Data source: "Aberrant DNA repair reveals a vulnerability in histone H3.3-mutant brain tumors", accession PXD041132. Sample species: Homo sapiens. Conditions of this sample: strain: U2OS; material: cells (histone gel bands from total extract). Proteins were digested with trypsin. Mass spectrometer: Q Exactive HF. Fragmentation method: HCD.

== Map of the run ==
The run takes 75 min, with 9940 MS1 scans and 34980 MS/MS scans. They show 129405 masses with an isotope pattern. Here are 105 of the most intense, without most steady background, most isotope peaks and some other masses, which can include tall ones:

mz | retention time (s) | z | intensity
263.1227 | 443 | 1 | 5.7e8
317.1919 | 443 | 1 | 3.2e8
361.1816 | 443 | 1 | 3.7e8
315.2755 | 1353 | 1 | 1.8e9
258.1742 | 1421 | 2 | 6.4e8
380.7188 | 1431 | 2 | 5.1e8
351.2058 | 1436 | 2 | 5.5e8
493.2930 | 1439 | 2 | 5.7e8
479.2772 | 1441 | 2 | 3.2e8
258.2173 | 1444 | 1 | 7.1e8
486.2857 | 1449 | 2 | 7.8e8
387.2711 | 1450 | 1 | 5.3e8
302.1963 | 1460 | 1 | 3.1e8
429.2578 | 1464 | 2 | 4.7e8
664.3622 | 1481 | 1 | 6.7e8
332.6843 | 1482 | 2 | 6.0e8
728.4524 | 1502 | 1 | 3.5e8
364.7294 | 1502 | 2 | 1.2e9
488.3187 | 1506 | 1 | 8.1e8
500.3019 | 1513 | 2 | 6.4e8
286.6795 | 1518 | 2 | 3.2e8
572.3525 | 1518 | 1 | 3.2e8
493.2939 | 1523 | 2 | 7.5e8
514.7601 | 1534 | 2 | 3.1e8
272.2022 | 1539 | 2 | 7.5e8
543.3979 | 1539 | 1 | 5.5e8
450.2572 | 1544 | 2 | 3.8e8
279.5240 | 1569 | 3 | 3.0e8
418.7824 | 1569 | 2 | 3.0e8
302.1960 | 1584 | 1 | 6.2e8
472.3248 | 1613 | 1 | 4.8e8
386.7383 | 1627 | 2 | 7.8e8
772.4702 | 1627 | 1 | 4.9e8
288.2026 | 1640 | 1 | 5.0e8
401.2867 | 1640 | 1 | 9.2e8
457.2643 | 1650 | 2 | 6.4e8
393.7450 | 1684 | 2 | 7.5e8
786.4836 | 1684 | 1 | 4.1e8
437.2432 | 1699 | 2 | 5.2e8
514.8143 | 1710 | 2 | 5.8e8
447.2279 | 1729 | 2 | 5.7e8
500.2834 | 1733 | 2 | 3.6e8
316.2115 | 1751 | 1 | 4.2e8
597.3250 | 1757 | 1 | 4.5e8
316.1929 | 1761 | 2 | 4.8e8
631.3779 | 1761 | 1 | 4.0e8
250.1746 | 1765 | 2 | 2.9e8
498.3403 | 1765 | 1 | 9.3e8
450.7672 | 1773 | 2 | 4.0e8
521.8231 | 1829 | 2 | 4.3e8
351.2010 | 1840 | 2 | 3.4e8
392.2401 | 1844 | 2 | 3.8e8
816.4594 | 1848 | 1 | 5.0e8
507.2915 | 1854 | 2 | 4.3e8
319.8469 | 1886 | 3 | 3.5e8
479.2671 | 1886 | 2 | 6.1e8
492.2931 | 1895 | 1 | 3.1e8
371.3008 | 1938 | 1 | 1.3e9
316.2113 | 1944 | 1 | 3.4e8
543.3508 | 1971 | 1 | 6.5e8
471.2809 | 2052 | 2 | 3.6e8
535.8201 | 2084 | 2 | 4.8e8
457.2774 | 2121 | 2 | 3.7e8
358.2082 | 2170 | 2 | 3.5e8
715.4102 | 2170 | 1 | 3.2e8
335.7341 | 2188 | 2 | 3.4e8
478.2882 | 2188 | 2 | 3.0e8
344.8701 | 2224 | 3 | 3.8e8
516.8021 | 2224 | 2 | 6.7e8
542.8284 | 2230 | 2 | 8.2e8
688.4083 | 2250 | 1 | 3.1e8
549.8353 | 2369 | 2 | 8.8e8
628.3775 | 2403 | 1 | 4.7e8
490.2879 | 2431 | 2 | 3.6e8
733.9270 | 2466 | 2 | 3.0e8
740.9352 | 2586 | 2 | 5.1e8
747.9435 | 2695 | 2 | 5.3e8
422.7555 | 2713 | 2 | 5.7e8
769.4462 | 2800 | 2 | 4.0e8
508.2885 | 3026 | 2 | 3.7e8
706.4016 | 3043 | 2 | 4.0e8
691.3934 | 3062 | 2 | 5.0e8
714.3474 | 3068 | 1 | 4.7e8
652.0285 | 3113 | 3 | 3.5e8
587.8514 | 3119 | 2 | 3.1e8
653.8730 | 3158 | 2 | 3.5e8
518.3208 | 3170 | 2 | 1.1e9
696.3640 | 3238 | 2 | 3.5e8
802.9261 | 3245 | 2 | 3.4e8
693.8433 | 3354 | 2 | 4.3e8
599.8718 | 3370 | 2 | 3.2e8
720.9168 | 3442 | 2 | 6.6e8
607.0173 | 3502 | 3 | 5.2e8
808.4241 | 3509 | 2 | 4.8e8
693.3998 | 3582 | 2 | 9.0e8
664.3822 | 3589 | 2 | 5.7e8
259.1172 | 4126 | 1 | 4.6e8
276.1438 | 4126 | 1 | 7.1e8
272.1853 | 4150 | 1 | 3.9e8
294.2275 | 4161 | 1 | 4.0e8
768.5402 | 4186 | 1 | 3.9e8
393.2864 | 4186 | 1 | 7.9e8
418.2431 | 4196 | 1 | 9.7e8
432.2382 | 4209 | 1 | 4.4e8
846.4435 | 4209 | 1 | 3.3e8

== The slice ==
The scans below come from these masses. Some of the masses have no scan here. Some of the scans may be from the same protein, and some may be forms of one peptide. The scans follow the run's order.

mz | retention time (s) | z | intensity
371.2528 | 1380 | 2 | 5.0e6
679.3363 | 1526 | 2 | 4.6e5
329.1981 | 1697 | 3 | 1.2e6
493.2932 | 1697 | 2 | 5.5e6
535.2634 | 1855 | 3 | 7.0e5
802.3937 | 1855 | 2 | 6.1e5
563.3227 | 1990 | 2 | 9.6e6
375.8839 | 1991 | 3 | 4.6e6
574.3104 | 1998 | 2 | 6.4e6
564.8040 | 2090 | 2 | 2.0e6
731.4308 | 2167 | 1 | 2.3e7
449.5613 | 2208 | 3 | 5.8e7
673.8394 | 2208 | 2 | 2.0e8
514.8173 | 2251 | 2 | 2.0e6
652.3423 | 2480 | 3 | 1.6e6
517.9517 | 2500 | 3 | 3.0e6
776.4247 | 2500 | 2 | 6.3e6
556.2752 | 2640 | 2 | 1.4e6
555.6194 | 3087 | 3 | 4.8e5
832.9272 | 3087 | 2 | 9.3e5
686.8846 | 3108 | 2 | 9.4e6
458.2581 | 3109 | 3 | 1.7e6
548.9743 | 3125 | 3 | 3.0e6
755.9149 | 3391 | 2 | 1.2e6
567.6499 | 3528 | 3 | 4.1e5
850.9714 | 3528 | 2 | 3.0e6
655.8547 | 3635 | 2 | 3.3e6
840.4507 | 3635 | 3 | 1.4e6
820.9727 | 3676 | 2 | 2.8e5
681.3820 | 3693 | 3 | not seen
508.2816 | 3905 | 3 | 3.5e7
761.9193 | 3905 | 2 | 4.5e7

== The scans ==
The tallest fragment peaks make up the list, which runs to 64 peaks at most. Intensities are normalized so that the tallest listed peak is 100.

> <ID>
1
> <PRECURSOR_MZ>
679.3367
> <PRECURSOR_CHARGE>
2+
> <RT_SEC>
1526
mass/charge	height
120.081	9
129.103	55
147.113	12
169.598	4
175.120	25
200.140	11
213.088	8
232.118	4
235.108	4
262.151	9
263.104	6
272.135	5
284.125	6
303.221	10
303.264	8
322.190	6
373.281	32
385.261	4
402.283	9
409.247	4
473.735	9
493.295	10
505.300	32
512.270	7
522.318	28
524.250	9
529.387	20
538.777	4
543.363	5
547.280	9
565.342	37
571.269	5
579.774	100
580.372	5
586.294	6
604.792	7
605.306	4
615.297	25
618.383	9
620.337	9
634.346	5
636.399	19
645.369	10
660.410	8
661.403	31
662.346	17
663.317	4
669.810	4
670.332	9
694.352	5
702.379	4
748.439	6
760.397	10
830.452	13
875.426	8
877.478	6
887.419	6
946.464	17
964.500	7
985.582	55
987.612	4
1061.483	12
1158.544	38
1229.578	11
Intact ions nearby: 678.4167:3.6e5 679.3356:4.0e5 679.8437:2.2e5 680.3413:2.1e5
Peaks accounted for:
m/z 175.120: y1 +R
m/z 402.283: y3 +VK
m/z 645.369: y5 +QD
m/z 760.397: y6 +D
m/z 875.426: y7 +D
m/z 946.464: y8 +A
m/z 473.735: y8 2+
m/z 1061.483: y9 +D
m/z 1158.544: y10 +P
m/z 579.774: y10 2+
m/z 1229.578: y11 +A
m/z 615.297: y11 2+
m/z 200.140: b2 +KA
m/z 385.261: y3-NH3
m/z 670.332: prec-H2O 2+
m/z 284.125: int(APD)
Sequence: KAPDADDQDVKR (secure, 99%)
Source protein: Zinc finger protein 830 (ZNF830, Q96NB3)

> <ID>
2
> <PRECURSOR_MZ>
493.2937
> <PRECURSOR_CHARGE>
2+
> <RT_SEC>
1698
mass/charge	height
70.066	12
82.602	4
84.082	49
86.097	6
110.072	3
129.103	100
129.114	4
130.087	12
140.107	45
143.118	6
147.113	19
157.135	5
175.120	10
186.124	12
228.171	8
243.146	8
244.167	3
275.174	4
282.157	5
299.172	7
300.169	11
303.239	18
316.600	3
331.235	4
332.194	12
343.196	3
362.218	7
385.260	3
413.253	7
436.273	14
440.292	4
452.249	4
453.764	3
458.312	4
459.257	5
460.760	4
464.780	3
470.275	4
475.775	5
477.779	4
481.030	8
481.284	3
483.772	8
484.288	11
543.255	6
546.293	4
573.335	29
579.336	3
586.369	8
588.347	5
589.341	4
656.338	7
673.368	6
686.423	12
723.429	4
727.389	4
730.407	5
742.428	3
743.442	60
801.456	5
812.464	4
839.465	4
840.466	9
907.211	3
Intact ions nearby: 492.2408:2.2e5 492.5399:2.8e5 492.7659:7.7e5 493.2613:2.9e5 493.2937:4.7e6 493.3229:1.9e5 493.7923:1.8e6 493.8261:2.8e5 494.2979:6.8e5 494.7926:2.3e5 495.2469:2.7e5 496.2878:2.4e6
Peaks accounted for:
m/z 147.113: y1 +K
m/z 275.174: y3 +GA
m/z 332.194: y4 +G
m/z 573.335: y6 +GK[+56.0262]
m/z 686.423: y7 +L
m/z 743.442: y8 +G
m/z 436.273: y9 2+ +K
m/z 464.780: y10 2+ +G
m/z 243.146: b3 +GGK
m/z 300.169: b4 +G
m/z 413.253: b5 +L
m/z 470.275: b6 +G
m/z 839.465: b10
m/z 129.103: y1-H2O
m/z 130.087: y1-NH3
m/z 282.157: b4-H2O
m/z 385.260: a5
m/z 484.288: prec-H2O 2+
m/z 299.172: int(GK[+56.0262]G)
m/z 84.082: immonium K-NH3
m/z 86.097: immonium L/I
Sequence: GGKGLGK[+56.0262]GGAK (probable, 90%)
Source protein: Histone H4 (H4C1, P62805)

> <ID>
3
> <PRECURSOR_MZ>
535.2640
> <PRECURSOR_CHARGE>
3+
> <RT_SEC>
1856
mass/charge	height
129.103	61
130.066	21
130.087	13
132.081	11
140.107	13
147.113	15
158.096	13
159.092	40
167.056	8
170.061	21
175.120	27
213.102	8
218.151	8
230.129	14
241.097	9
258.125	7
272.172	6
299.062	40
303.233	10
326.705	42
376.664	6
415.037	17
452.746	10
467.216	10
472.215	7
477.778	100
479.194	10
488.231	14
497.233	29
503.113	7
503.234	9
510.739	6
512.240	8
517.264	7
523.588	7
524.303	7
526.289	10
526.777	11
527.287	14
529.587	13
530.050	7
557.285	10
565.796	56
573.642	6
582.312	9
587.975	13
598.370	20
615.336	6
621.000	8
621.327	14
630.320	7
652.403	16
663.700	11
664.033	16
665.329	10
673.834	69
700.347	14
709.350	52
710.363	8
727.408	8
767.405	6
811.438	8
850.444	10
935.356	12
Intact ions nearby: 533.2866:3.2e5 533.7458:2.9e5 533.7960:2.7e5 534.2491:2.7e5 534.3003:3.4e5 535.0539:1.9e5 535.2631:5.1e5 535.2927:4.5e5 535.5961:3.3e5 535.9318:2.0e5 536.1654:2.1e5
Peaks accounted for:
m/z 175.120: y1 +R
m/z 652.403: y4 +HRK[+56.0262]
m/z 326.705: y4 2+
m/z 452.746: y6 2+ +HD
m/z 565.796: y8 2+ +PE
m/z 630.320: y9 2+ +E
m/z 673.834: y10 2+ +S
m/z 709.350: y11 2+ +A
m/z 258.125: b2 +WA
m/z 557.285: y8-NH3 2+
m/z 700.347: y11-H2O 2+
m/z 230.129: a2
m/z 529.587: prec-NH3 3+
m/z 479.194: int(PEHD)
m/z 159.092: immonium W
Sequence: WASEPEHDHRK[+56.0262]R (probable, 85%)
Source protein: Cytochrome c1, heme protein, mitochondrial (CYC1, P08574)

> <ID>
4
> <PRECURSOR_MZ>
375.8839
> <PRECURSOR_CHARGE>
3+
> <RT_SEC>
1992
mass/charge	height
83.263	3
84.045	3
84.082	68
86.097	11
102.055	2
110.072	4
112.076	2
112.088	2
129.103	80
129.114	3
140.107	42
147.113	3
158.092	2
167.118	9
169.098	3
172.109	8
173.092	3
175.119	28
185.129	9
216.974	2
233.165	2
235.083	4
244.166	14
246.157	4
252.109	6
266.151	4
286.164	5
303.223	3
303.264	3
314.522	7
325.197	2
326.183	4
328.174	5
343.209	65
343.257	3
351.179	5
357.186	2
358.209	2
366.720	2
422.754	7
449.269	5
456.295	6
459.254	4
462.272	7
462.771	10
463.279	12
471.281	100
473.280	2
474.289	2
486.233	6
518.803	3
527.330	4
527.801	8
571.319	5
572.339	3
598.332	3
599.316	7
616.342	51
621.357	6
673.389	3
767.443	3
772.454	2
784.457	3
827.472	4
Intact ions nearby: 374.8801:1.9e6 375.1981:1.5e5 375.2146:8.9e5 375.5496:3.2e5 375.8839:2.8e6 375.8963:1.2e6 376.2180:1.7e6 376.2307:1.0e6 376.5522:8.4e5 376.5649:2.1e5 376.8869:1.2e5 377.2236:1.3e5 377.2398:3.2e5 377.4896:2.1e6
Peaks accounted for:
m/z 175.119: y1 +R
m/z 246.157: y2 +A
m/z 343.209: y3 +P
m/z 172.109: y3 2+
m/z 527.330: y4 +K[+56.0262]
m/z 463.279: y7 2+ +REL
m/z 527.801: y8 2+ +E
m/z 357.186: b3 +AER
m/z 486.233: b4 +E
m/z 599.316: b5 +L
m/z 158.092: y1-NH3
m/z 325.197: y3-H2O
m/z 326.183: y3-NH3
m/z 518.803: y8-H2O 2+
m/z 173.092: a2
m/z 571.319: a5
m/z 84.045: immonium E-H2O
m/z 86.097: immonium L/I
m/z 102.055: immonium E
m/z 112.088: immonium R-NH3
m/z 129.114: immonium R
Sequence: AERELK[+56.0262]PAR (probable, 90%)
Source protein: ATP synthase F(1) complex subunit gamma, mitochondrial (ATP5F1C, P36542)

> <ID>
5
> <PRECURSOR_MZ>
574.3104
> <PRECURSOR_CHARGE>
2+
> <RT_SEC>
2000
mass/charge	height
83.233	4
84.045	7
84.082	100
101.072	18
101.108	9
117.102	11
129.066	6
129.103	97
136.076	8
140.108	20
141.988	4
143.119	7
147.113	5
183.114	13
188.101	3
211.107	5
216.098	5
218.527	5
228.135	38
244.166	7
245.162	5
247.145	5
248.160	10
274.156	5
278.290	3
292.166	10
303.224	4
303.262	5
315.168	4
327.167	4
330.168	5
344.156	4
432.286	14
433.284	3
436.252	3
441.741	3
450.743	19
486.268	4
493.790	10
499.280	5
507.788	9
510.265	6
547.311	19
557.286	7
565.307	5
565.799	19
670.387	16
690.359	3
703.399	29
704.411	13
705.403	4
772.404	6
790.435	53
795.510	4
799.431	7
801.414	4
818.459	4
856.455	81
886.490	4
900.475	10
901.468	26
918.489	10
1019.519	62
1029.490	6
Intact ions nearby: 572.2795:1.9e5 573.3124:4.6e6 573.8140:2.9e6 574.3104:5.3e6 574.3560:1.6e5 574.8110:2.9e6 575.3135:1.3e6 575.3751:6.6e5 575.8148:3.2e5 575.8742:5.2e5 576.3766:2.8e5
Peaks accounted for:
m/z 330.168: y3 +PVD
m/z 486.268: y4 +R
m/z 670.387: y5 +K[+56.0262]
m/z 799.431: y6 +E
m/z 856.455: y7 +G
m/z 1019.519: y8 +Y
m/z 510.265: y8 2+
m/z 292.166: b2 +KY
m/z 818.459: b6
m/z 507.788: b8 2+ +PV
m/z 274.156: b2-H2O
m/z 801.414: b6-NH3
m/z 499.280: b8-NH3 2+
m/z 101.108: a1
m/z 565.307: prec-H2O 2+
m/z 565.799: prec-NH3 2+
m/z 84.045: immonium E-H2O
m/z 84.082: immonium K-NH3
m/z 136.076: immonium Y
Sequence: KYGEK[+56.0262]RPVD (probable, 90%)
Source protein: Ubiquitin-conjugating enzyme E2 L3 (UBE2L3, P68036) (or a close relative)

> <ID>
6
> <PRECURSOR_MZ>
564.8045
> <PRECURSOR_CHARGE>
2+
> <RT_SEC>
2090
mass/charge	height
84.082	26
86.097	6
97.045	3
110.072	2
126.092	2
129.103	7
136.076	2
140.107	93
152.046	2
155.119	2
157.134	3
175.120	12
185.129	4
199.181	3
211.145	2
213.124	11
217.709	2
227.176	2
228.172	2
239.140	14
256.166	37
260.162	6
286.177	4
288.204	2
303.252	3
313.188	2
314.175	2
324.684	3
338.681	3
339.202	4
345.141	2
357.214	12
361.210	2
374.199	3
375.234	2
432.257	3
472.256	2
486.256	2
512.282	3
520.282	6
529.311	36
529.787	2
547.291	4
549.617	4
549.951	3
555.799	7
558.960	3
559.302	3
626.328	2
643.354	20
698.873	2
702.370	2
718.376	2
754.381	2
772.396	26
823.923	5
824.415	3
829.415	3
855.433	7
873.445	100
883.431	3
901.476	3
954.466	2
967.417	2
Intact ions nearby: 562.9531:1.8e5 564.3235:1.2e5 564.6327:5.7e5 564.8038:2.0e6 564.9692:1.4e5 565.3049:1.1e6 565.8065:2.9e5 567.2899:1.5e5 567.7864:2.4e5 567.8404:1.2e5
Peaks accounted for:
m/z 175.120: y1 +R
m/z 288.204: y2 +I
m/z 375.234: y3 +S
m/z 432.257: y4 +G
m/z 529.311: y5 +P
m/z 643.354: y6 +N
m/z 772.396: y7 +E
m/z 873.445: y8 +T
m/z 256.166: b2 +AK[+56.0262]
m/z 357.214: b3 +T
m/z 486.256: b4 +E
m/z 754.381: b7 +NPG
m/z 512.282: y5-NH3
m/z 626.328: y6-NH3
m/z 855.433: y8-H2O
m/z 520.282: y9-H2O 2+
m/z 239.140: b2-NH3
m/z 339.202: b3-H2O
m/z 228.172: a2
m/z 555.799: prec-H2O 2+
m/z 286.177: int(K[+56.0262]T)
m/z 345.141: int(TEN)
m/z 86.097: immonium L/I
Sequence: AK[+56.0262]TENPGSIR (probable, 90%)
Source protein: Tuftelin (TUFT1, Q9NNX1)

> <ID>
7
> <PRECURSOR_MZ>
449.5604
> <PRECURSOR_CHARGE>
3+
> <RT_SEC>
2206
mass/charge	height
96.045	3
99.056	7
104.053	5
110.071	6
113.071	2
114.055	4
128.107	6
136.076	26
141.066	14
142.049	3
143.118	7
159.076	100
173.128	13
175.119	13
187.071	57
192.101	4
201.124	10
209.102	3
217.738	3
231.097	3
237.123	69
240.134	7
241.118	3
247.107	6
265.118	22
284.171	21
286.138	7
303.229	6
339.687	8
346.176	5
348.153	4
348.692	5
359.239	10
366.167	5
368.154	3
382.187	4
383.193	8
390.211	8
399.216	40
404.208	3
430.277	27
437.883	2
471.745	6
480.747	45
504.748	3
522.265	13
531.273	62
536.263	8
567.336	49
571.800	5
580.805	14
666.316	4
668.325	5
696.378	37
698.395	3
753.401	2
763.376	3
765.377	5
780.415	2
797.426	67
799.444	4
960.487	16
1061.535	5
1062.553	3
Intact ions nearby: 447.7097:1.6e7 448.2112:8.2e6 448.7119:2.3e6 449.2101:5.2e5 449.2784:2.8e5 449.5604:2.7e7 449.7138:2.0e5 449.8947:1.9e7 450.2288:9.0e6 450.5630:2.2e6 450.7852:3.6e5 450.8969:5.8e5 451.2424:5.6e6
Peaks accounted for:
m/z 175.119: y1 +R
m/z 359.239: y2 +K[+56.0262]
m/z 430.277: y3 +A
m/z 567.336: y4 +H
m/z 284.171: y4 2+
m/z 696.378: y5 +E
m/z 348.692: y5 2+
m/z 797.426: y6 +T
m/z 399.216: y6 2+
m/z 960.487: y7 +Y
m/z 480.747: y7 2+
m/z 1061.535: y8 +T
m/z 531.273: y8 2+
m/z 580.805: y9 2+ +V
m/z 187.071: b2 +DA
m/z 286.138: b3 +V
m/z 339.687: y5-H2O 2+
m/z 390.211: y6-H2O 2+
m/z 471.745: y7-H2O 2+
m/z 522.265: y8-H2O 2+
m/z 571.800: y9-H2O 2+
m/z 159.076: a2
m/z 173.128: int(VT-CO)
m/z 201.124: int(VT)
m/z 209.102: int(HA)
m/z 231.097: int(TE)
m/z 237.123: int(TY-CO)
m/z 247.107: int(TY-H2O)
m/z 265.118: int(TY)
m/z 348.153: int(TYT-H2O)
m/z 366.167: int(TYT)
m/z 368.154: int(TEH)
m/z 110.071: immonium H
m/z 136.076: immonium Y
Sequence: DAVTYTEHAK[+56.0262]R (probable, 90%)
Source protein: Histone H4 (H4C1, P62805)

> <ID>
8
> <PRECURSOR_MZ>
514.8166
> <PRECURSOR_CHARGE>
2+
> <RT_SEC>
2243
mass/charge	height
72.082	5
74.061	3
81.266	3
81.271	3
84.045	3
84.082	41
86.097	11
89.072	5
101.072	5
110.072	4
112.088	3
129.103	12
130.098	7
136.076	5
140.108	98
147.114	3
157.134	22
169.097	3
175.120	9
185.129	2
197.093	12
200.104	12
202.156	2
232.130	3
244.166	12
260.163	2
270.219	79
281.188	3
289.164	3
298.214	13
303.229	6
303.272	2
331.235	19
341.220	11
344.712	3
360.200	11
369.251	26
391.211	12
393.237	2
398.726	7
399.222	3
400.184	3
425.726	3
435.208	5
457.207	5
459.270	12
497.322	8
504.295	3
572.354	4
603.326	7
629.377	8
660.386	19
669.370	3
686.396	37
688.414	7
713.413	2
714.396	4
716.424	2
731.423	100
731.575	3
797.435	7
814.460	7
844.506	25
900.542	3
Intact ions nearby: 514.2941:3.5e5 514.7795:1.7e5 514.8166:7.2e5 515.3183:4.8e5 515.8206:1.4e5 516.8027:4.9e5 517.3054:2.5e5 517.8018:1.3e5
Peaks accounted for:
m/z 147.114: y1 +K
m/z 244.166: y2 +P
m/z 341.220: y3 +P
m/z 497.322: y4 +R
m/z 660.386: y5 +Y
m/z 731.423: y6 +A
m/z 844.506: y7 +L
m/z 298.214: b2 +K[+56.0262]L
m/z 369.251: b3 +A
m/z 688.414: b5 +YR
m/z 344.712: b5 2+
m/z 393.237: b6 2+ +P
m/z 129.103: y1-H2O
m/z 714.396: y6-NH3
m/z 281.188: b2-NH3
m/z 157.134: a1
m/z 270.219: a2
m/z 185.129: int(LA)
m/z 391.211: int(AYR)
m/z 504.295: int(LAYR)
m/z 84.082: immonium K-NH3
m/z 86.097: immonium L/I
m/z 112.088: immonium R-NH3
m/z 136.076: immonium Y
Sequence: K[+56.0262]LAYRPPK (probable, 85%)
Source protein: Cytochrome c1, heme protein, mitochondrial (CYC1, P08574)

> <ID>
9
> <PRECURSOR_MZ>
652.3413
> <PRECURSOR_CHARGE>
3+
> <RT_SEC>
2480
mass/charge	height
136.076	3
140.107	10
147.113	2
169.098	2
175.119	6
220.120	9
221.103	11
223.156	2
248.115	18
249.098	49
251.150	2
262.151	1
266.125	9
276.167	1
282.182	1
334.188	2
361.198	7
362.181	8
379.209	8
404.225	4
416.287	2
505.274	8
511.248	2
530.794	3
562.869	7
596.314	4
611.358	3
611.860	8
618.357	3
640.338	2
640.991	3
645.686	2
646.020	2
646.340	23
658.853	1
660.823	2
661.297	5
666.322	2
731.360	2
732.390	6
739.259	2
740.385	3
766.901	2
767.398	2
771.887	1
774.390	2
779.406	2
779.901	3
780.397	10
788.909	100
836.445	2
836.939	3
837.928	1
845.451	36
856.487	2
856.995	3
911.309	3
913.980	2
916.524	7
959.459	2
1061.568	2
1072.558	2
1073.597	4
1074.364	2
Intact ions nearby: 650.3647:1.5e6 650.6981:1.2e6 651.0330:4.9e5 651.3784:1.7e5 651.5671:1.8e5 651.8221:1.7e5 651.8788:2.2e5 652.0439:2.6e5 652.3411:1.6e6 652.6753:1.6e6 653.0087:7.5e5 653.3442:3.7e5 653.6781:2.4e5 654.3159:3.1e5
Peaks accounted for:
m/z 175.119: y1 +R
m/z 404.225: y4 +GTA
m/z 505.274: y5 +T
m/z 618.357: y6 +L
m/z 916.524: y8 +K[+56.0262]N
m/z 658.853: y11 2+ +RED
m/z 740.385: y12 2+ +Y
m/z 788.909: y13 2+ +P
m/z 845.451: y14 2+ +I
m/z 913.980: y15 2+ +H
m/z 266.125: b2 +QH
m/z 379.209: b3 +I
m/z 779.901: y13-H2O 2+
m/z 780.397: y13-NH3 2+
m/z 836.445: y14-H2O 2+
m/z 836.939: y14-NH3 2+
m/z 248.115: b2-H2O
m/z 249.098: b2-NH3
m/z 361.198: b3-H2O
m/z 362.181: b3-NH3
m/z 511.248: b8-H2O 2+
m/z 660.823: b10-NH3 2+
m/z 767.398: b12-H2O 2+
m/z 646.340: prec-H2O 3+
m/z 223.156: int(HI-CO)
m/z 251.150: int(HI)
m/z 661.297: int(PYRED)
m/z 136.076: immonium Y
Sequence: QHIPYREDK[+56.0262]NLTGTAR (probable, 90%)
Source protein: Casein kinase I isoform alpha (CSNK1A1, P48729)

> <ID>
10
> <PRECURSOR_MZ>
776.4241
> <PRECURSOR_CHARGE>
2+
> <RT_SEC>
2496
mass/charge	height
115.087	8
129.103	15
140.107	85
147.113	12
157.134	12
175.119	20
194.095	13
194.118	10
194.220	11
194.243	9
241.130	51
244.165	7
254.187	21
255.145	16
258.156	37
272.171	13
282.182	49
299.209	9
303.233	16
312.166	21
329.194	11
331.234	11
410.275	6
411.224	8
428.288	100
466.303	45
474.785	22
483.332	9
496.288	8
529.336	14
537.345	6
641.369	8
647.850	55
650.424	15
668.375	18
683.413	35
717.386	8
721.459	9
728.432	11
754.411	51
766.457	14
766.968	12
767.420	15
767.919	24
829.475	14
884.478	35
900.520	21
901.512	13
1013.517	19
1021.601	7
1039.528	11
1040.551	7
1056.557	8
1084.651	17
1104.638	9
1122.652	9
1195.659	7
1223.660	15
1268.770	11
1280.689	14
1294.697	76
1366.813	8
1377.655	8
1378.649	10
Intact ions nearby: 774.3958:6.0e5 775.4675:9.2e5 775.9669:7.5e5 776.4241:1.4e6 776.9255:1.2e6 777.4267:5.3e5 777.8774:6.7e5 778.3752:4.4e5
Peaks accounted for:
m/z 175.119: y1 +R
m/z 272.171: y2 +P
m/z 329.194: y3 +G
m/z 641.369: y5 +QK[+56.0262]
m/z 884.478: y7 +GW
m/z 1013.517: y8 +E
m/z 1294.697: y10 +PK[+56.0262]
m/z 647.850: y10 2+
m/z 258.156: b2 +TR
m/z 668.375: b5 +PK[+56.0262]E
m/z 1039.528: b8 +GWQ
m/z 1223.660: b9 +K[+56.0262]
m/z 1280.689: b10 +G
m/z 255.145: y2-NH3
m/z 312.166: y3-NH3
m/z 496.288: y4-NH3
m/z 717.386: y11-NH3 2+
m/z 241.130: b2-NH3
m/z 1195.659: a9
m/z 767.420: prec-H2O 2+
m/z 767.919: prec-NH3 2+
m/z 411.224: int(PK[+56.0262]E)
Sequence: TRPK[+56.0262]EGWQK[+56.0262]GPR (probable, 90%)
Source protein: DAZ-associated protein 1 (DAZAP1, Q96EP5)

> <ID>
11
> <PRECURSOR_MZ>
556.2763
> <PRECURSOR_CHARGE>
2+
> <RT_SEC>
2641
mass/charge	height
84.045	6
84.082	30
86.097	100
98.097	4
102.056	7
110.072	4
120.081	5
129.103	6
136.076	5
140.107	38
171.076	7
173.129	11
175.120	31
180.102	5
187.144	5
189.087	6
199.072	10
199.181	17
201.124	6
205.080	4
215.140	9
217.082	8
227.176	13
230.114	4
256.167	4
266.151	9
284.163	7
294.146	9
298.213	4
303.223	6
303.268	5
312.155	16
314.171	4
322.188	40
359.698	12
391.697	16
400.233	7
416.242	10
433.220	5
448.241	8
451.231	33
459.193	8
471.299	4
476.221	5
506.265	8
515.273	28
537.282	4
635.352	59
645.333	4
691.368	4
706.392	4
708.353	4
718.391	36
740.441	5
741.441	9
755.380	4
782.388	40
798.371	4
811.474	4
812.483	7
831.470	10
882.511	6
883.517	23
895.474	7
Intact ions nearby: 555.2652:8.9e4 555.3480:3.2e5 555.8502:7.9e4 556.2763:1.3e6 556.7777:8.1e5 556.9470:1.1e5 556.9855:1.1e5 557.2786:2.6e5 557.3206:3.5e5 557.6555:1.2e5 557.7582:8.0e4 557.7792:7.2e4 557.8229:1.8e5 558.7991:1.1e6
Peaks accounted for:
m/z 175.120: y1 +R
m/z 322.188: y2 +F
m/z 451.231: y3 +E
m/z 635.352: y4 +K[+56.0262]
m/z 782.388: y5 +M[+15.9949]
m/z 391.697: y5 2+
m/z 895.474: y6 +I
m/z 448.241: y6 2+
m/z 217.082: b2 +ES
m/z 433.220: y3-H2O
m/z 718.391: y5-CH4SO
m/z 359.698: y5-CH4SO 2+
m/z 831.470: y6-CH4SO
m/z 416.242: y6-CH4SO 2+
m/z 199.072: b2-H2O
m/z 312.155: b3-H2O
m/z 459.193: b4-H2O
m/z 102.056: a1
m/z 189.087: a2
m/z 173.129: int(SI-CO)
m/z 201.124: int(SI)
m/z 314.171: int(K[+56.0262]E)
m/z 84.045: immonium E-H2O
m/z 86.097: immonium L/I
m/z 120.081: immonium F
Sequence: ESIM[+15.9949]K[+56.0262]EFR (probable, 90%)
Source protein: Eukaryotic initiation factor 4A-III (EIF4A3, P38919)

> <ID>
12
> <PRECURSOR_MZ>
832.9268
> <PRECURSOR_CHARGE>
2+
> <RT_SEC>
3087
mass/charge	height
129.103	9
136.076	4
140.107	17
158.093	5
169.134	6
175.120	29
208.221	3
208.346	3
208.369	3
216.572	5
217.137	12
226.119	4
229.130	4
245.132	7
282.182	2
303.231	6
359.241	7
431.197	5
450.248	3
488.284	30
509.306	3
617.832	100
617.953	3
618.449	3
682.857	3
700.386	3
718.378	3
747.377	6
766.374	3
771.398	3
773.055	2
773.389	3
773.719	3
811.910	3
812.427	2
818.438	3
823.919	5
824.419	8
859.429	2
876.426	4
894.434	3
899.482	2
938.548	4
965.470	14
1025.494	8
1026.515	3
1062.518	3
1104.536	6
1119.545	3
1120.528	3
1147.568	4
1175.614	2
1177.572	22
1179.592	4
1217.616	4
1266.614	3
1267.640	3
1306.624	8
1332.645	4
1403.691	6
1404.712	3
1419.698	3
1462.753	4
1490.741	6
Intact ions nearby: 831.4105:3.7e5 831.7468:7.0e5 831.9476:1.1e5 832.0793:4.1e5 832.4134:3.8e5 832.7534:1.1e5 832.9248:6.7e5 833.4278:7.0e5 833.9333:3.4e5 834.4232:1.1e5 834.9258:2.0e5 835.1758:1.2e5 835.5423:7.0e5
Peaks accounted for:
m/z 175.120: y1 +R
m/z 359.241: y3 +LA
m/z 488.284: y4 +E
m/z 766.374: y6 +YD
m/z 894.434: y7 +Q
m/z 965.470: y8 +A
m/z 617.832: y10 2+ +IR
m/z 245.132: b2 +IM
m/z 431.197: b4 +AD
m/z 700.386: b6 +IR
m/z 899.482: b8 +AQ
m/z 450.248: b8 2+
m/z 1177.572: b10 +YD
m/z 1306.624: b11 +E
m/z 1419.698: b12 +L
m/z 1490.741: b13 +A
m/z 158.093: y1-NH3
m/z 229.130: y2-NH3
m/z 876.426: y7-H2O
m/z 1104.536: y9-NH3
m/z 1403.691: y12-NH3
m/z 217.137: a2
m/z 823.919: prec-H2O 2+
m/z 824.419: prec-NH3 2+
m/z 136.076: immonium Y
Sequence: IMADIRAQYDELAR (secure, 99%)
Source protein: Keratin, type I cytoskeletal 18 (KRT18, P05783) (or a close relative)

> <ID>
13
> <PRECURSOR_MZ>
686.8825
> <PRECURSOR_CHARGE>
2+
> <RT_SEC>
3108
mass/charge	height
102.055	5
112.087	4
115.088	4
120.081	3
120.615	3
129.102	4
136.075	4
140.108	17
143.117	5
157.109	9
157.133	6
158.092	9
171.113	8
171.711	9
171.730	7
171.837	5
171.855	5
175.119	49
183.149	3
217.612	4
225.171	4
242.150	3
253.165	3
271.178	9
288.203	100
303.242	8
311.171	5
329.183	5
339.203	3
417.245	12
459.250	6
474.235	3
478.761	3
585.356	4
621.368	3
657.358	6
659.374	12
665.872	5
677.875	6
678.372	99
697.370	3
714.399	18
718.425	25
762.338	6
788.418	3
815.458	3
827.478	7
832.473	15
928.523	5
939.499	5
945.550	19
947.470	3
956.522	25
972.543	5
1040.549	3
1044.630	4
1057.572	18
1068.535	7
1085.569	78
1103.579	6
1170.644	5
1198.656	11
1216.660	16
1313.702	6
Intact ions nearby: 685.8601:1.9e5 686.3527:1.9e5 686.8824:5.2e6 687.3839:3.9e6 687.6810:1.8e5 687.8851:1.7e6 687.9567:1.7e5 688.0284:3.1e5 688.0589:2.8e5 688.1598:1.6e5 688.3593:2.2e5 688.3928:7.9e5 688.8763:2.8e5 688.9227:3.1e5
Peaks accounted for:
m/z 175.119: y1 +R
m/z 288.203: y2 +I
m/z 417.245: y3 +E
m/z 659.374: y5 +LE
m/z 788.418: y6 +E
m/z 972.543: y7 +K[+56.0262]
m/z 1103.579: y8 +M
m/z 1216.660: y9 +L
m/z 585.356: b4
m/z 714.399: b5 +E
m/z 827.478: b6 +L
m/z 956.522: b7 +E
m/z 478.761: b7 2+
m/z 1085.569: b8 +E
m/z 1198.656: b9 +I
m/z 157.109: y1-H2O
m/z 158.092: y1-NH3
m/z 271.178: y2-NH3
m/z 253.165: b2-NH3
m/z 697.370: b5-NH3
m/z 939.499: b7-NH3
m/z 1068.535: b8-NH3
m/z 1057.572: a8
m/z 677.875: prec-H2O 2+
m/z 678.372: prec-NH3 2+
m/z 102.055: immonium E
m/z 112.087: immonium R-NH3
Sequence: RLMK[+56.0262]ELEEIR (probable, 90%)
Source protein: Ubiquitin-conjugating enzyme E2 L3 (UBE2L3, P68036) (or a close relative)

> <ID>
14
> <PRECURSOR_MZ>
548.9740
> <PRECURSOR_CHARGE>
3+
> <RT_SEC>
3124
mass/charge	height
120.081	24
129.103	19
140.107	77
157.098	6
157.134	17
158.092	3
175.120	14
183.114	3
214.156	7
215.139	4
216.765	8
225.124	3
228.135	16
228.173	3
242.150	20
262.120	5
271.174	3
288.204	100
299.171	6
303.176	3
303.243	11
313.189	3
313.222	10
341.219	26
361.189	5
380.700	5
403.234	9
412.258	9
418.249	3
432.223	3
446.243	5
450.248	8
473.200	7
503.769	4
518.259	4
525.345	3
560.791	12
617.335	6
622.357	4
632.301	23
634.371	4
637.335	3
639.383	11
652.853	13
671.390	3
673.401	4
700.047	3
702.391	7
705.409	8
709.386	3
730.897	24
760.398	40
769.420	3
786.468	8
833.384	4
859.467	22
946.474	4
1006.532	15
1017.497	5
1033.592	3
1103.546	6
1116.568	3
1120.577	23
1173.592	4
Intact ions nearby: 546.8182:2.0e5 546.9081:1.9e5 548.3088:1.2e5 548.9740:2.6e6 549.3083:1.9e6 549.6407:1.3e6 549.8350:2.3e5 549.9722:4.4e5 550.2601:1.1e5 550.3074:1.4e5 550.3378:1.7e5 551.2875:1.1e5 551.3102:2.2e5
Peaks accounted for:
m/z 175.120: y1 +R
m/z 288.204: y2 +I
m/z 403.234: y3 +D
m/z 518.259: y4 +D
m/z 632.301: y5 +N
m/z 760.398: y6 +K
m/z 380.700: y6 2+
m/z 859.467: y7 +V
m/z 1006.532: y8 +F
m/z 503.769: y8 2+
m/z 1120.577: y9 +N
m/z 560.791: y9 2+
m/z 617.335: y10 2+ +I
m/z 652.853: y11 2+ +A
m/z 702.391: y12 2+ +V
m/z 730.897: y13 2+ +G
m/z 242.150: b2 +K[+56.0262]G
m/z 341.219: b3 +V
m/z 412.258: b4 +A
m/z 525.345: b5 +I
m/z 639.383: b6 +N
m/z 158.092: y1-NH3
m/z 271.174: y2-NH3
m/z 1103.546: y9-NH3
m/z 225.124: b2-NH3
m/z 622.357: b6-NH3
m/z 769.420: b7-NH3
m/z 157.134: a1
m/z 214.156: a2
m/z 313.222: a3
m/z 129.103: int(GV-CO)
m/z 157.098: int(GV)
m/z 228.135: int(IN)
m/z 228.173: int(VK)
m/z 262.120: int(NF)
m/z 299.171: int(AIN)
m/z 361.189: int(NFV)
m/z 446.243: int(AINF)
m/z 473.200: int(KNDD)
m/z 120.081: immonium F
Sequence: K[+56.0262]GVAINFVKNDDIR (uncertain, 55%) / [+56.0262]-KGVAINFVKNDDIR (outside chance, 35%)
The site of the modification is ambiguous.
Source protein: Eukaryotic initiation factor 4A-III (EIF4A3, P38919)

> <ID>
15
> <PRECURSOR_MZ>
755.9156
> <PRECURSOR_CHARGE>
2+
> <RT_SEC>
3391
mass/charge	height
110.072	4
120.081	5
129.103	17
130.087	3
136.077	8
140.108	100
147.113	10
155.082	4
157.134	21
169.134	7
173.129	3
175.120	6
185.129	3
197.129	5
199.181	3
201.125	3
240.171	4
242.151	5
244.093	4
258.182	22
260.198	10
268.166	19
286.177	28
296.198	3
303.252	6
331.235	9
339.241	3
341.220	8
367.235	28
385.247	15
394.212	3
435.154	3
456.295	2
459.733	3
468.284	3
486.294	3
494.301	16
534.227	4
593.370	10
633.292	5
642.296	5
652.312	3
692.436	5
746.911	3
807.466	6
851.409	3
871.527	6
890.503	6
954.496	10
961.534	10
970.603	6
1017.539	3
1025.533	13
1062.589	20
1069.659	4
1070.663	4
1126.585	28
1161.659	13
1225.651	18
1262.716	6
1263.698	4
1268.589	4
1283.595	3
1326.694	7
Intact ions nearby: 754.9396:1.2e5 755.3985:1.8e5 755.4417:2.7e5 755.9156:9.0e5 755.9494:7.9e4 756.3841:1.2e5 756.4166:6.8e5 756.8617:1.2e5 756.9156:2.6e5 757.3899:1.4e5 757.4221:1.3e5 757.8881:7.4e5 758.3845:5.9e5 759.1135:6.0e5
Peaks accounted for:
m/z 147.113: y1 +K
m/z 260.198: y2 +L
m/z 331.235: y3 +A
m/z 494.301: y4 +Y
m/z 593.370: y5 +V
m/z 692.436: y6 +V
m/z 807.466: y7 +D
m/z 954.496: y8 +M[+15.9949]
m/z 1025.533: y9 +A
m/z 1126.585: y10 +T
m/z 1225.651: y11 +V
m/z 1326.694: y12 +T
m/z 286.177: b2 +K[+56.0262]T
m/z 385.247: b3 +V
m/z 486.294: b4 +T
m/z 459.733: b8 2+
m/z 1017.539: b9 +V
m/z 129.103: y1-H2O
m/z 130.087: y1-NH3
m/z 890.503: y8-CH4SO
m/z 961.534: y9-CH4SO
m/z 1062.589: y10-CH4SO
m/z 1161.659: y11-CH4SO
m/z 268.166: b2-H2O
m/z 367.235: b3-H2O
m/z 468.284: b4-H2O
m/z 157.134: a1
m/z 258.182: a2
m/z 746.911: prec-H2O 2+
m/z 173.129: int(TV-CO)
m/z 185.129: int(AL)
m/z 201.125: int(TV)
m/z 435.154: int(TAM[+15.9949]D)
m/z 136.077: immonium Y
Sequence: K[+56.0262]TVTAM[+15.9949]DVVYALK (probable, 90%)
Source protein: Histone H4 (H4C1, P62805)

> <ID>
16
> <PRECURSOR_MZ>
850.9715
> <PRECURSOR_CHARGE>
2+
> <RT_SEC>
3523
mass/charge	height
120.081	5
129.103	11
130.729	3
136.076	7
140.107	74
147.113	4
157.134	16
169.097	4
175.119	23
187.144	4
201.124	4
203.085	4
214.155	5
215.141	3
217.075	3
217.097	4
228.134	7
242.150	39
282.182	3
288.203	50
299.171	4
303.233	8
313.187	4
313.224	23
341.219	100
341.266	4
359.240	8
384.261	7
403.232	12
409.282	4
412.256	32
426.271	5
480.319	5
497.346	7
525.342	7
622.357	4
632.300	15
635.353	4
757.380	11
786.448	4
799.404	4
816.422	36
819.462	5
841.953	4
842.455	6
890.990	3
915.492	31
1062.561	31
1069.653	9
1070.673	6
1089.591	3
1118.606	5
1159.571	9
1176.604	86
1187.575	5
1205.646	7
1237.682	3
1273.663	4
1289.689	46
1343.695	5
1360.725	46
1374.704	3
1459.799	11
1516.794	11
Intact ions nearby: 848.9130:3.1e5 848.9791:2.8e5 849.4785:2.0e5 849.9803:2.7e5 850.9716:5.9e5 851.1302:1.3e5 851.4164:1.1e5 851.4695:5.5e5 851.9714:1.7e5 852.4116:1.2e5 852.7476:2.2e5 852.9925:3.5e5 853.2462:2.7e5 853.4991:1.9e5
Peaks accounted for:
m/z 175.119: y1 +R
m/z 288.203: y2 +I
m/z 403.232: y3 +D
m/z 632.300: y5 +ND
m/z 816.422: y6 +K[+56.0262]
m/z 915.492: y7 +V
m/z 1062.561: y8 +F
m/z 1176.604: y9 +N
m/z 1289.689: y10 +I
m/z 1360.725: y11 +A
m/z 1459.799: y12 +V
m/z 242.150: b2 +K[+56.0262]G
m/z 341.219: b3 +V
m/z 412.256: b4 +A
m/z 525.342: b5 +I
m/z 786.448: b7 +NF
m/z 1069.653: b9 +VK[+56.0262]
m/z 799.404: y6-NH3
m/z 1159.571: y9-NH3
m/z 1343.695: y11-NH3
m/z 622.357: b6-NH3
m/z 157.134: a1
m/z 214.155: a2
m/z 313.224: a3
m/z 384.261: a4
m/z 497.346: a5
m/z 842.455: prec-NH3 2+
m/z 228.134: int(IN)
m/z 299.171: int(K[+56.0262]N)
m/z 120.081: immonium F
Sequence: K[+56.0262]GVAINFVK[+56.0262]NDDIR (probable, 90%)
Source protein: Eukaryotic initiation factor 4A-III (EIF4A3, P38919)

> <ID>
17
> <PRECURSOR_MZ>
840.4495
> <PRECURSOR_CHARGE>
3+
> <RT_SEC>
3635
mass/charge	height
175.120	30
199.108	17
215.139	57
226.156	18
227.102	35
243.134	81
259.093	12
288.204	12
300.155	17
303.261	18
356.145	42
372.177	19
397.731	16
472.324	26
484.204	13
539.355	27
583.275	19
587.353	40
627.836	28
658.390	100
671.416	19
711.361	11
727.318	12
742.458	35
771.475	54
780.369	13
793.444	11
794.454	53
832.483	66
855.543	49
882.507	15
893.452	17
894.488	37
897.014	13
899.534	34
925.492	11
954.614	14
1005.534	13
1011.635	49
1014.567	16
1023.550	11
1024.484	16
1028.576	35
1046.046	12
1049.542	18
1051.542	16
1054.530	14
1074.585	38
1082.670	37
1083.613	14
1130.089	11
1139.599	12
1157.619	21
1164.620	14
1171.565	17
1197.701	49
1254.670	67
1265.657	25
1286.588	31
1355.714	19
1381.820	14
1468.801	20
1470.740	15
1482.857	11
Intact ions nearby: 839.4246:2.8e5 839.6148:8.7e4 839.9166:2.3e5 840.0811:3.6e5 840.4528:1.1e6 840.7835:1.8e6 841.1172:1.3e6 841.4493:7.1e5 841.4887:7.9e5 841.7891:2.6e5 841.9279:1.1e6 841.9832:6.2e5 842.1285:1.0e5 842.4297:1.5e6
Peaks accounted for:
m/z 175.120: y1 +R
m/z 288.204: y2 +L
m/z 472.324: y3 +K[+56.0262]
m/z 587.353: y4 +D
m/z 658.390: y5 +A
m/z 771.475: y6 +L
m/z 899.534: y7 +Q
m/z 1028.576: y8 +E
m/z 1157.619: y9 +E
m/z 1254.670: y10 +P
m/z 627.836: y10 2+
m/z 1355.714: y11 +T
m/z 1468.801: y12 +L
m/z 897.014: y15 2+ +PKV
m/z 1074.585: y18 2+ +PEE
m/z 243.134: b2 +LE
m/z 372.177: b3 +E
m/z 727.318: b6 +PEE
m/z 1051.542: b9 +PKV
m/z 1164.620: b10 +L
m/z 1265.657: b11 +T
m/z 882.507: y7-NH3
m/z 1139.599: y9-H2O
m/z 1130.089: y19-H2O 2+
m/z 215.139: a2
m/z 199.108: int(TP)
m/z 226.156: int(PK)
m/z 227.102: int(EP)
m/z 259.093: int(EE)
m/z 300.155: int(DK[+56.0262])
m/z 356.145: int(EEP)
m/z 484.204: int(PEEQ)
m/z 539.355: int(PKVLT)
Sequence: LEEPEEPKVLTPEEQLADK[+56.0262]LR (probable, 90%)
Source protein: Eukaryotic translation initiation factor 3 subunit J (EIF3J, O75822)

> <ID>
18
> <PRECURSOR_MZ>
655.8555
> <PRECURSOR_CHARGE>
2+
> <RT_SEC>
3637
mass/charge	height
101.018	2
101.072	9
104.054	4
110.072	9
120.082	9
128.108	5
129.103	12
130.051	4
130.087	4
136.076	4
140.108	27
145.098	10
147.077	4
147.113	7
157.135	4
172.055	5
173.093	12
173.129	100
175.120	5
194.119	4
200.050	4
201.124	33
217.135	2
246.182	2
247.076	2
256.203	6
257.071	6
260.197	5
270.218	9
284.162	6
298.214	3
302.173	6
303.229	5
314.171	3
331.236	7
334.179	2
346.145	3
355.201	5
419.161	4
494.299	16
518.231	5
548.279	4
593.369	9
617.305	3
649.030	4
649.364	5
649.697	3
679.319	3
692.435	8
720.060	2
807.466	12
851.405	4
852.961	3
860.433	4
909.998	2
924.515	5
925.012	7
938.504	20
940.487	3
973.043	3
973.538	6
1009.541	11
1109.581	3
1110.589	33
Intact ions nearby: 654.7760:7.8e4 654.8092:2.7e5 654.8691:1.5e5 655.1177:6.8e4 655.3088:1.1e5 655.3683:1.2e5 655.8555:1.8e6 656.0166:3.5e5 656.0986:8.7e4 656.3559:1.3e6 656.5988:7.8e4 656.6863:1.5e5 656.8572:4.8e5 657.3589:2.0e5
Compared with scan 15, this peptide measures about 200.12 Da lighter. Shared peaks include that scan's y1, y2, y3, y4, y5, y6 and y7.
Peaks accounted for:
m/z 147.113: y1 +K
m/z 260.197: y2 +L
m/z 331.236: y3 +A
m/z 494.299: y4 +Y
m/z 593.369: y5 +V
m/z 692.435: y6 +V
m/z 807.466: y7 +D
m/z 938.504: y8 +M
m/z 1009.541: y9 +A
m/z 1110.589: y10 +T
m/z 201.124: b2 +TV
m/z 302.173: b3 +T
m/z 129.103: y1-H2O
m/z 130.087: y1-NH3
m/z 284.162: b3-H2O
m/z 355.201: b4-H2O
m/z 173.129: a2
m/z 145.098: int(TA-CO)
m/z 173.093: int(TA)
m/z 247.076: int(MD)
m/z 314.171: int(DVV)
m/z 334.179: int(VYA)
m/z 346.145: int(MDV)
m/z 419.161: int(TAMD)
m/z 104.054: immonium M
m/z 136.076: immonium Y
Sequence: TVTAMDVVYALK (secure, 99%)
Source protein: Histone H4 (H4C1, P62805)

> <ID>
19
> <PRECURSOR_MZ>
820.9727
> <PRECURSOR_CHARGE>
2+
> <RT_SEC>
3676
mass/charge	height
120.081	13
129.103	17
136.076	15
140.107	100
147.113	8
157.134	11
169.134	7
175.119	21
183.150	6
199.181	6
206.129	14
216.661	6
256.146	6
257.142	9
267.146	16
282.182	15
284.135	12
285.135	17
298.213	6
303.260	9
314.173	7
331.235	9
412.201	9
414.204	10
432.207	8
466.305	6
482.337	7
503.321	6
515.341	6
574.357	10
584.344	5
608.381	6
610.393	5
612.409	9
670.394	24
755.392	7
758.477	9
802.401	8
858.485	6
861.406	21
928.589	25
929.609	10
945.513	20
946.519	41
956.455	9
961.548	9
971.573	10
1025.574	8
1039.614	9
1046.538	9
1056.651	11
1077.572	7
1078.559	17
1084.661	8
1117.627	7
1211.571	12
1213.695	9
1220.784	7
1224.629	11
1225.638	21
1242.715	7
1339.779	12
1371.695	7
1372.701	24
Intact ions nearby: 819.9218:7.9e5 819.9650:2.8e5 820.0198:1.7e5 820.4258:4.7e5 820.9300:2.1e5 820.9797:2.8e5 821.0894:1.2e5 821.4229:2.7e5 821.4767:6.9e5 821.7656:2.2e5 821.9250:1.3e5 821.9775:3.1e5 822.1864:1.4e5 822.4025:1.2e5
Peaks accounted for:
m/z 147.113: y1 +K
m/z 331.235: y2 +K[+56.0262]
m/z 503.321: y4 +AT
m/z 574.357: y5 +A
m/z 758.477: y6 +K[+56.0262]
m/z 928.589: y8 +GL
m/z 1056.651: y9 +Q
m/z 1242.715: y10 +W
m/z 1339.779: y11 +P
m/z 670.394: y11 2+
m/z 129.103: y1-H2O
m/z 1039.614: y9-NH3
Sequence: TSLPWQGLK[+56.0262]AATK[+56.0262]K (probable, 90%)
Source protein: Casein kinase I isoform alpha (CSNK1A1, P48729)

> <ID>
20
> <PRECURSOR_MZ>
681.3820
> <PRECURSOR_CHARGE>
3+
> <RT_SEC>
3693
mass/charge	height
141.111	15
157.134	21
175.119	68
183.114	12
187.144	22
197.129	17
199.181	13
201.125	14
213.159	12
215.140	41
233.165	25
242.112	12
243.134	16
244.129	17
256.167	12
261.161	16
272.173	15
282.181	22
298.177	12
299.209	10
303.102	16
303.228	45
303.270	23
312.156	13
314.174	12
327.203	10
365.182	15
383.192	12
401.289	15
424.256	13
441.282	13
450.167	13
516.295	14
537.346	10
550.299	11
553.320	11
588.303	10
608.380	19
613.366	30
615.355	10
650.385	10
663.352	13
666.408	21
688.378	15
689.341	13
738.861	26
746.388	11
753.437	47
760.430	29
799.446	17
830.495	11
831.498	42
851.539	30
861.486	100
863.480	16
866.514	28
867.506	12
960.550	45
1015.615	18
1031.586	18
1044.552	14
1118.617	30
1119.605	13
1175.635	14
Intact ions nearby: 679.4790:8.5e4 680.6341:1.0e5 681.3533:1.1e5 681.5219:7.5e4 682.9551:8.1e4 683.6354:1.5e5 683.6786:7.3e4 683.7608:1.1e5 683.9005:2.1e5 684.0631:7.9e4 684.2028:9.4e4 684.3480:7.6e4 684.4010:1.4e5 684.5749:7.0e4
Peaks accounted for:
m/z 175.119: y1 +R
m/z 553.320: y4 +K[+56.0262]GH
m/z 666.408: y5 +L
m/z 753.437: y6 +S
m/z 866.514: y7 +L
m/z 261.161: b2 +FL
m/z 1044.552: b9
m/z 1175.635: b10 +M
m/z 588.303: b10 2+
m/z 688.378: b12 2+ +LS
m/z 760.430: y13-H2O 2+
m/z 244.129: b4-NH3 2+
m/z 799.446: b7-H2O
m/z 233.165: a2
m/z 314.174: int(ALE)
Sequence: FLDKALELNMLSLK[+56.0262]GHR picked at isotope +1 (uncertain, 40%)
Source protein: Phosphoserine aminotransferase (PSAT1, Q9Y617), if the peptide is right

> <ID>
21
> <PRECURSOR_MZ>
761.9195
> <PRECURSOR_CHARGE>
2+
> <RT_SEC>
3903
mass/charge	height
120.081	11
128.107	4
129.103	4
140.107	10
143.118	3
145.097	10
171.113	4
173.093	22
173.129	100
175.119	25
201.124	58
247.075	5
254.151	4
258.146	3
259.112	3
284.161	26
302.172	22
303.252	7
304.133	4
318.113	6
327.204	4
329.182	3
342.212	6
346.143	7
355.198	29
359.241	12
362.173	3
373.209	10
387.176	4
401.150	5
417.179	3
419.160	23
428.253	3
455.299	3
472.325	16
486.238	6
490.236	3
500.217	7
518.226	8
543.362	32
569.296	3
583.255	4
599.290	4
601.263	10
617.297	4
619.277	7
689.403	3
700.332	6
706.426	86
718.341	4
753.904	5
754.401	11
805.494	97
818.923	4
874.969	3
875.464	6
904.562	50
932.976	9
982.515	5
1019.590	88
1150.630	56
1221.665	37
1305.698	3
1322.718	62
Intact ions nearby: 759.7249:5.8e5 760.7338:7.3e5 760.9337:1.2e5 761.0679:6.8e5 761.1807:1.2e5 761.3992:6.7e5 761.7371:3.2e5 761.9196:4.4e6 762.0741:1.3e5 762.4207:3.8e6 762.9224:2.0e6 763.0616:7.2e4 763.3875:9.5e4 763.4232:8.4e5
Relative to scan 18, this peptide measures about 212.13 Da heavier. The peaks in common include scan 18's b2 and b3. Shifted by that mass: scan 18's y1 to 359.241 (y2 here), y2 to 472.325 (y3 here), y3 to 543.362 (y4 here), y4 to 706.426 (y5 here), y5 to 805.494 (y6 here).
Peaks accounted for:
m/z 175.119: y1 +R
m/z 359.241: y2 +K[+56.0262]
m/z 472.325: y3 +L
m/z 543.362: y4 +A
m/z 706.426: y5 +Y
m/z 805.494: y6 +V
m/z 904.562: y7 +V
m/z 1019.590: y8 +D
m/z 1150.630: y9 +M
m/z 1221.665: y10 +A
m/z 1322.718: y11 +T
m/z 201.124: b2 +TV
m/z 302.172: b3 +T
m/z 373.209: b4 +A
m/z 619.277: b6 +MD
m/z 718.341: b7 +V
m/z 342.212: y2-NH3
m/z 455.299: y3-NH3
m/z 689.403: y5-NH3
m/z 1305.698: y11-NH3
m/z 284.161: b3-H2O
m/z 355.198: b4-H2O
m/z 486.238: b5-H2O
m/z 601.263: b6-H2O
m/z 700.332: b7-H2O
m/z 173.129: a2
m/z 145.097: int(TA-CO)
m/z 173.093: int(TA)
m/z 247.075: int(MD)
m/z 304.133: int(TAM)
m/z 318.113: int(AMD)
m/z 346.143: int(MDV)
m/z 417.179: int(AMDV)
m/z 419.160: int(TAMD)
Sequence: TVTAMDVVYALK[+56.0262]R (probable, 90%)
Source protein: Histone H4 (H4C1, P62805)

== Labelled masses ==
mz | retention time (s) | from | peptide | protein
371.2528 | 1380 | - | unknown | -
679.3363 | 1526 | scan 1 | KAPDADDQDVKR | ZNF830
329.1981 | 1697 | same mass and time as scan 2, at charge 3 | GGKGLGK[+56.0262]GGAK | H4C1
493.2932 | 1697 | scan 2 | GGKGLGK[+56.0262]GGAK | H4C1
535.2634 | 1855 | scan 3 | WASEPEHDHRK[+56.0262]R | CYC1
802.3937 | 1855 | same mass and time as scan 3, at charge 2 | WASEPEHDHRK[+56.0262]R | CYC1
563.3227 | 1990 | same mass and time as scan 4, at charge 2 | AERELK[+56.0262]PAR | ATP5F1C
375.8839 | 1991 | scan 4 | AERELK[+56.0262]PAR | ATP5F1C
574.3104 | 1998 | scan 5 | KYGEK[+56.0262]RPVD | UBE2L3 (or a close relative)
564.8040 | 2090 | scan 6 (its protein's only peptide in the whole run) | AK[+56.0262]TENPGSIR | TUFT1 (rests on one peptide)
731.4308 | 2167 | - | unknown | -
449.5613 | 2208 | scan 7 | DAVTYTEHAK[+56.0262]R | H4C1
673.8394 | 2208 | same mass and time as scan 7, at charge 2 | DAVTYTEHAK[+56.0262]R | H4C1
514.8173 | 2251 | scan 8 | K[+56.0262]LAYRPPK | CYC1
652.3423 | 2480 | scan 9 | QHIPYREDK[+56.0262]NLTGTAR | CSNK1A1
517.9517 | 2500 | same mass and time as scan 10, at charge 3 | TRPK[+56.0262]EGWQK[+56.0262]GPR | DAZAP1
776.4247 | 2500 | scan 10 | TRPK[+56.0262]EGWQK[+56.0262]GPR | DAZAP1
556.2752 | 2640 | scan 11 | ESIM[+15.9949]K[+56.0262]EFR | EIF4A3
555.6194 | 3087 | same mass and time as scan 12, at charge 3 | IMADIRAQYDELAR | KRT18 (or a close relative)
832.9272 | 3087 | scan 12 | IMADIRAQYDELAR | KRT18 (or a close relative)
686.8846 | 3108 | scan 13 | RLMK[+56.0262]ELEEIR | UBE2L3 (or a close relative)
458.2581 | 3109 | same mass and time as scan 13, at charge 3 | RLMK[+56.0262]ELEEIR | UBE2L3 (or a close relative)
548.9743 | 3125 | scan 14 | K[+56.0262]GVAINFVKNDDIR (site uncertain) | EIF4A3
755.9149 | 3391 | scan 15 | K[+56.0262]TVTAM[+15.9949]DVVYALK | H4C1
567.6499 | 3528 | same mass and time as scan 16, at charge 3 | K[+56.0262]GVAINFVK[+56.0262]NDDIR | EIF4A3
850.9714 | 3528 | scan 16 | K[+56.0262]GVAINFVK[+56.0262]NDDIR | EIF4A3
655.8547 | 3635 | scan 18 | TVTAMDVVYALK | H4C1
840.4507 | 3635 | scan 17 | LEEPEEPKVLTPEEQLADK[+56.0262]LR | EIF3J
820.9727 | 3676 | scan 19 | TSLPWQGLK[+56.0262]AATK[+56.0262]K | CSNK1A1
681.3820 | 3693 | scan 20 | FLDKALELNMLSLK[+56.0262]GHR picked at isotope +1 (only a guess) | PSAT1, if the peptide is right
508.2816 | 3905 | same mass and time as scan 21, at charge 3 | TVTAMDVVYALK[+56.0262]R | H4C1
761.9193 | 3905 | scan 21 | TVTAMDVVYALK[+56.0262]R | H4C1

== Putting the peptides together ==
- Scans 2, 7, 15, 18 and 21: 5 peptides of Histone H4 (H4C1, P62805). These scans cover residues 7-17 and 69-93 of its 103 residues.
- Scans 3 and 8: 2 peptides of Cytochrome c1, heme protein, mitochondrial (CYC1, P08574). These scans cover residues 276-287 and 318-325 of its 325 residues.
- Scans 5 and 13: 2 peptides of Ubiquitin-conjugating enzyme E2 L3 (UBE2L3, P68036). These scans cover residues 6-15 and 146-154 of its 154 residues. Each could also come from a close relative.
- Scans 9 and 19: 2 peptides of Casein kinase I isoform alpha (CSNK1A1, P48729). These scans cover residues 171-186 and 217-230 of its 337 residues.
- Scans 11, 14 and 16: 2 peptides of Eukaryotic initiation factor 4A-III (EIF4A3, P38919). These scans cover residues 317-324 and 374-387 of its 411 residues.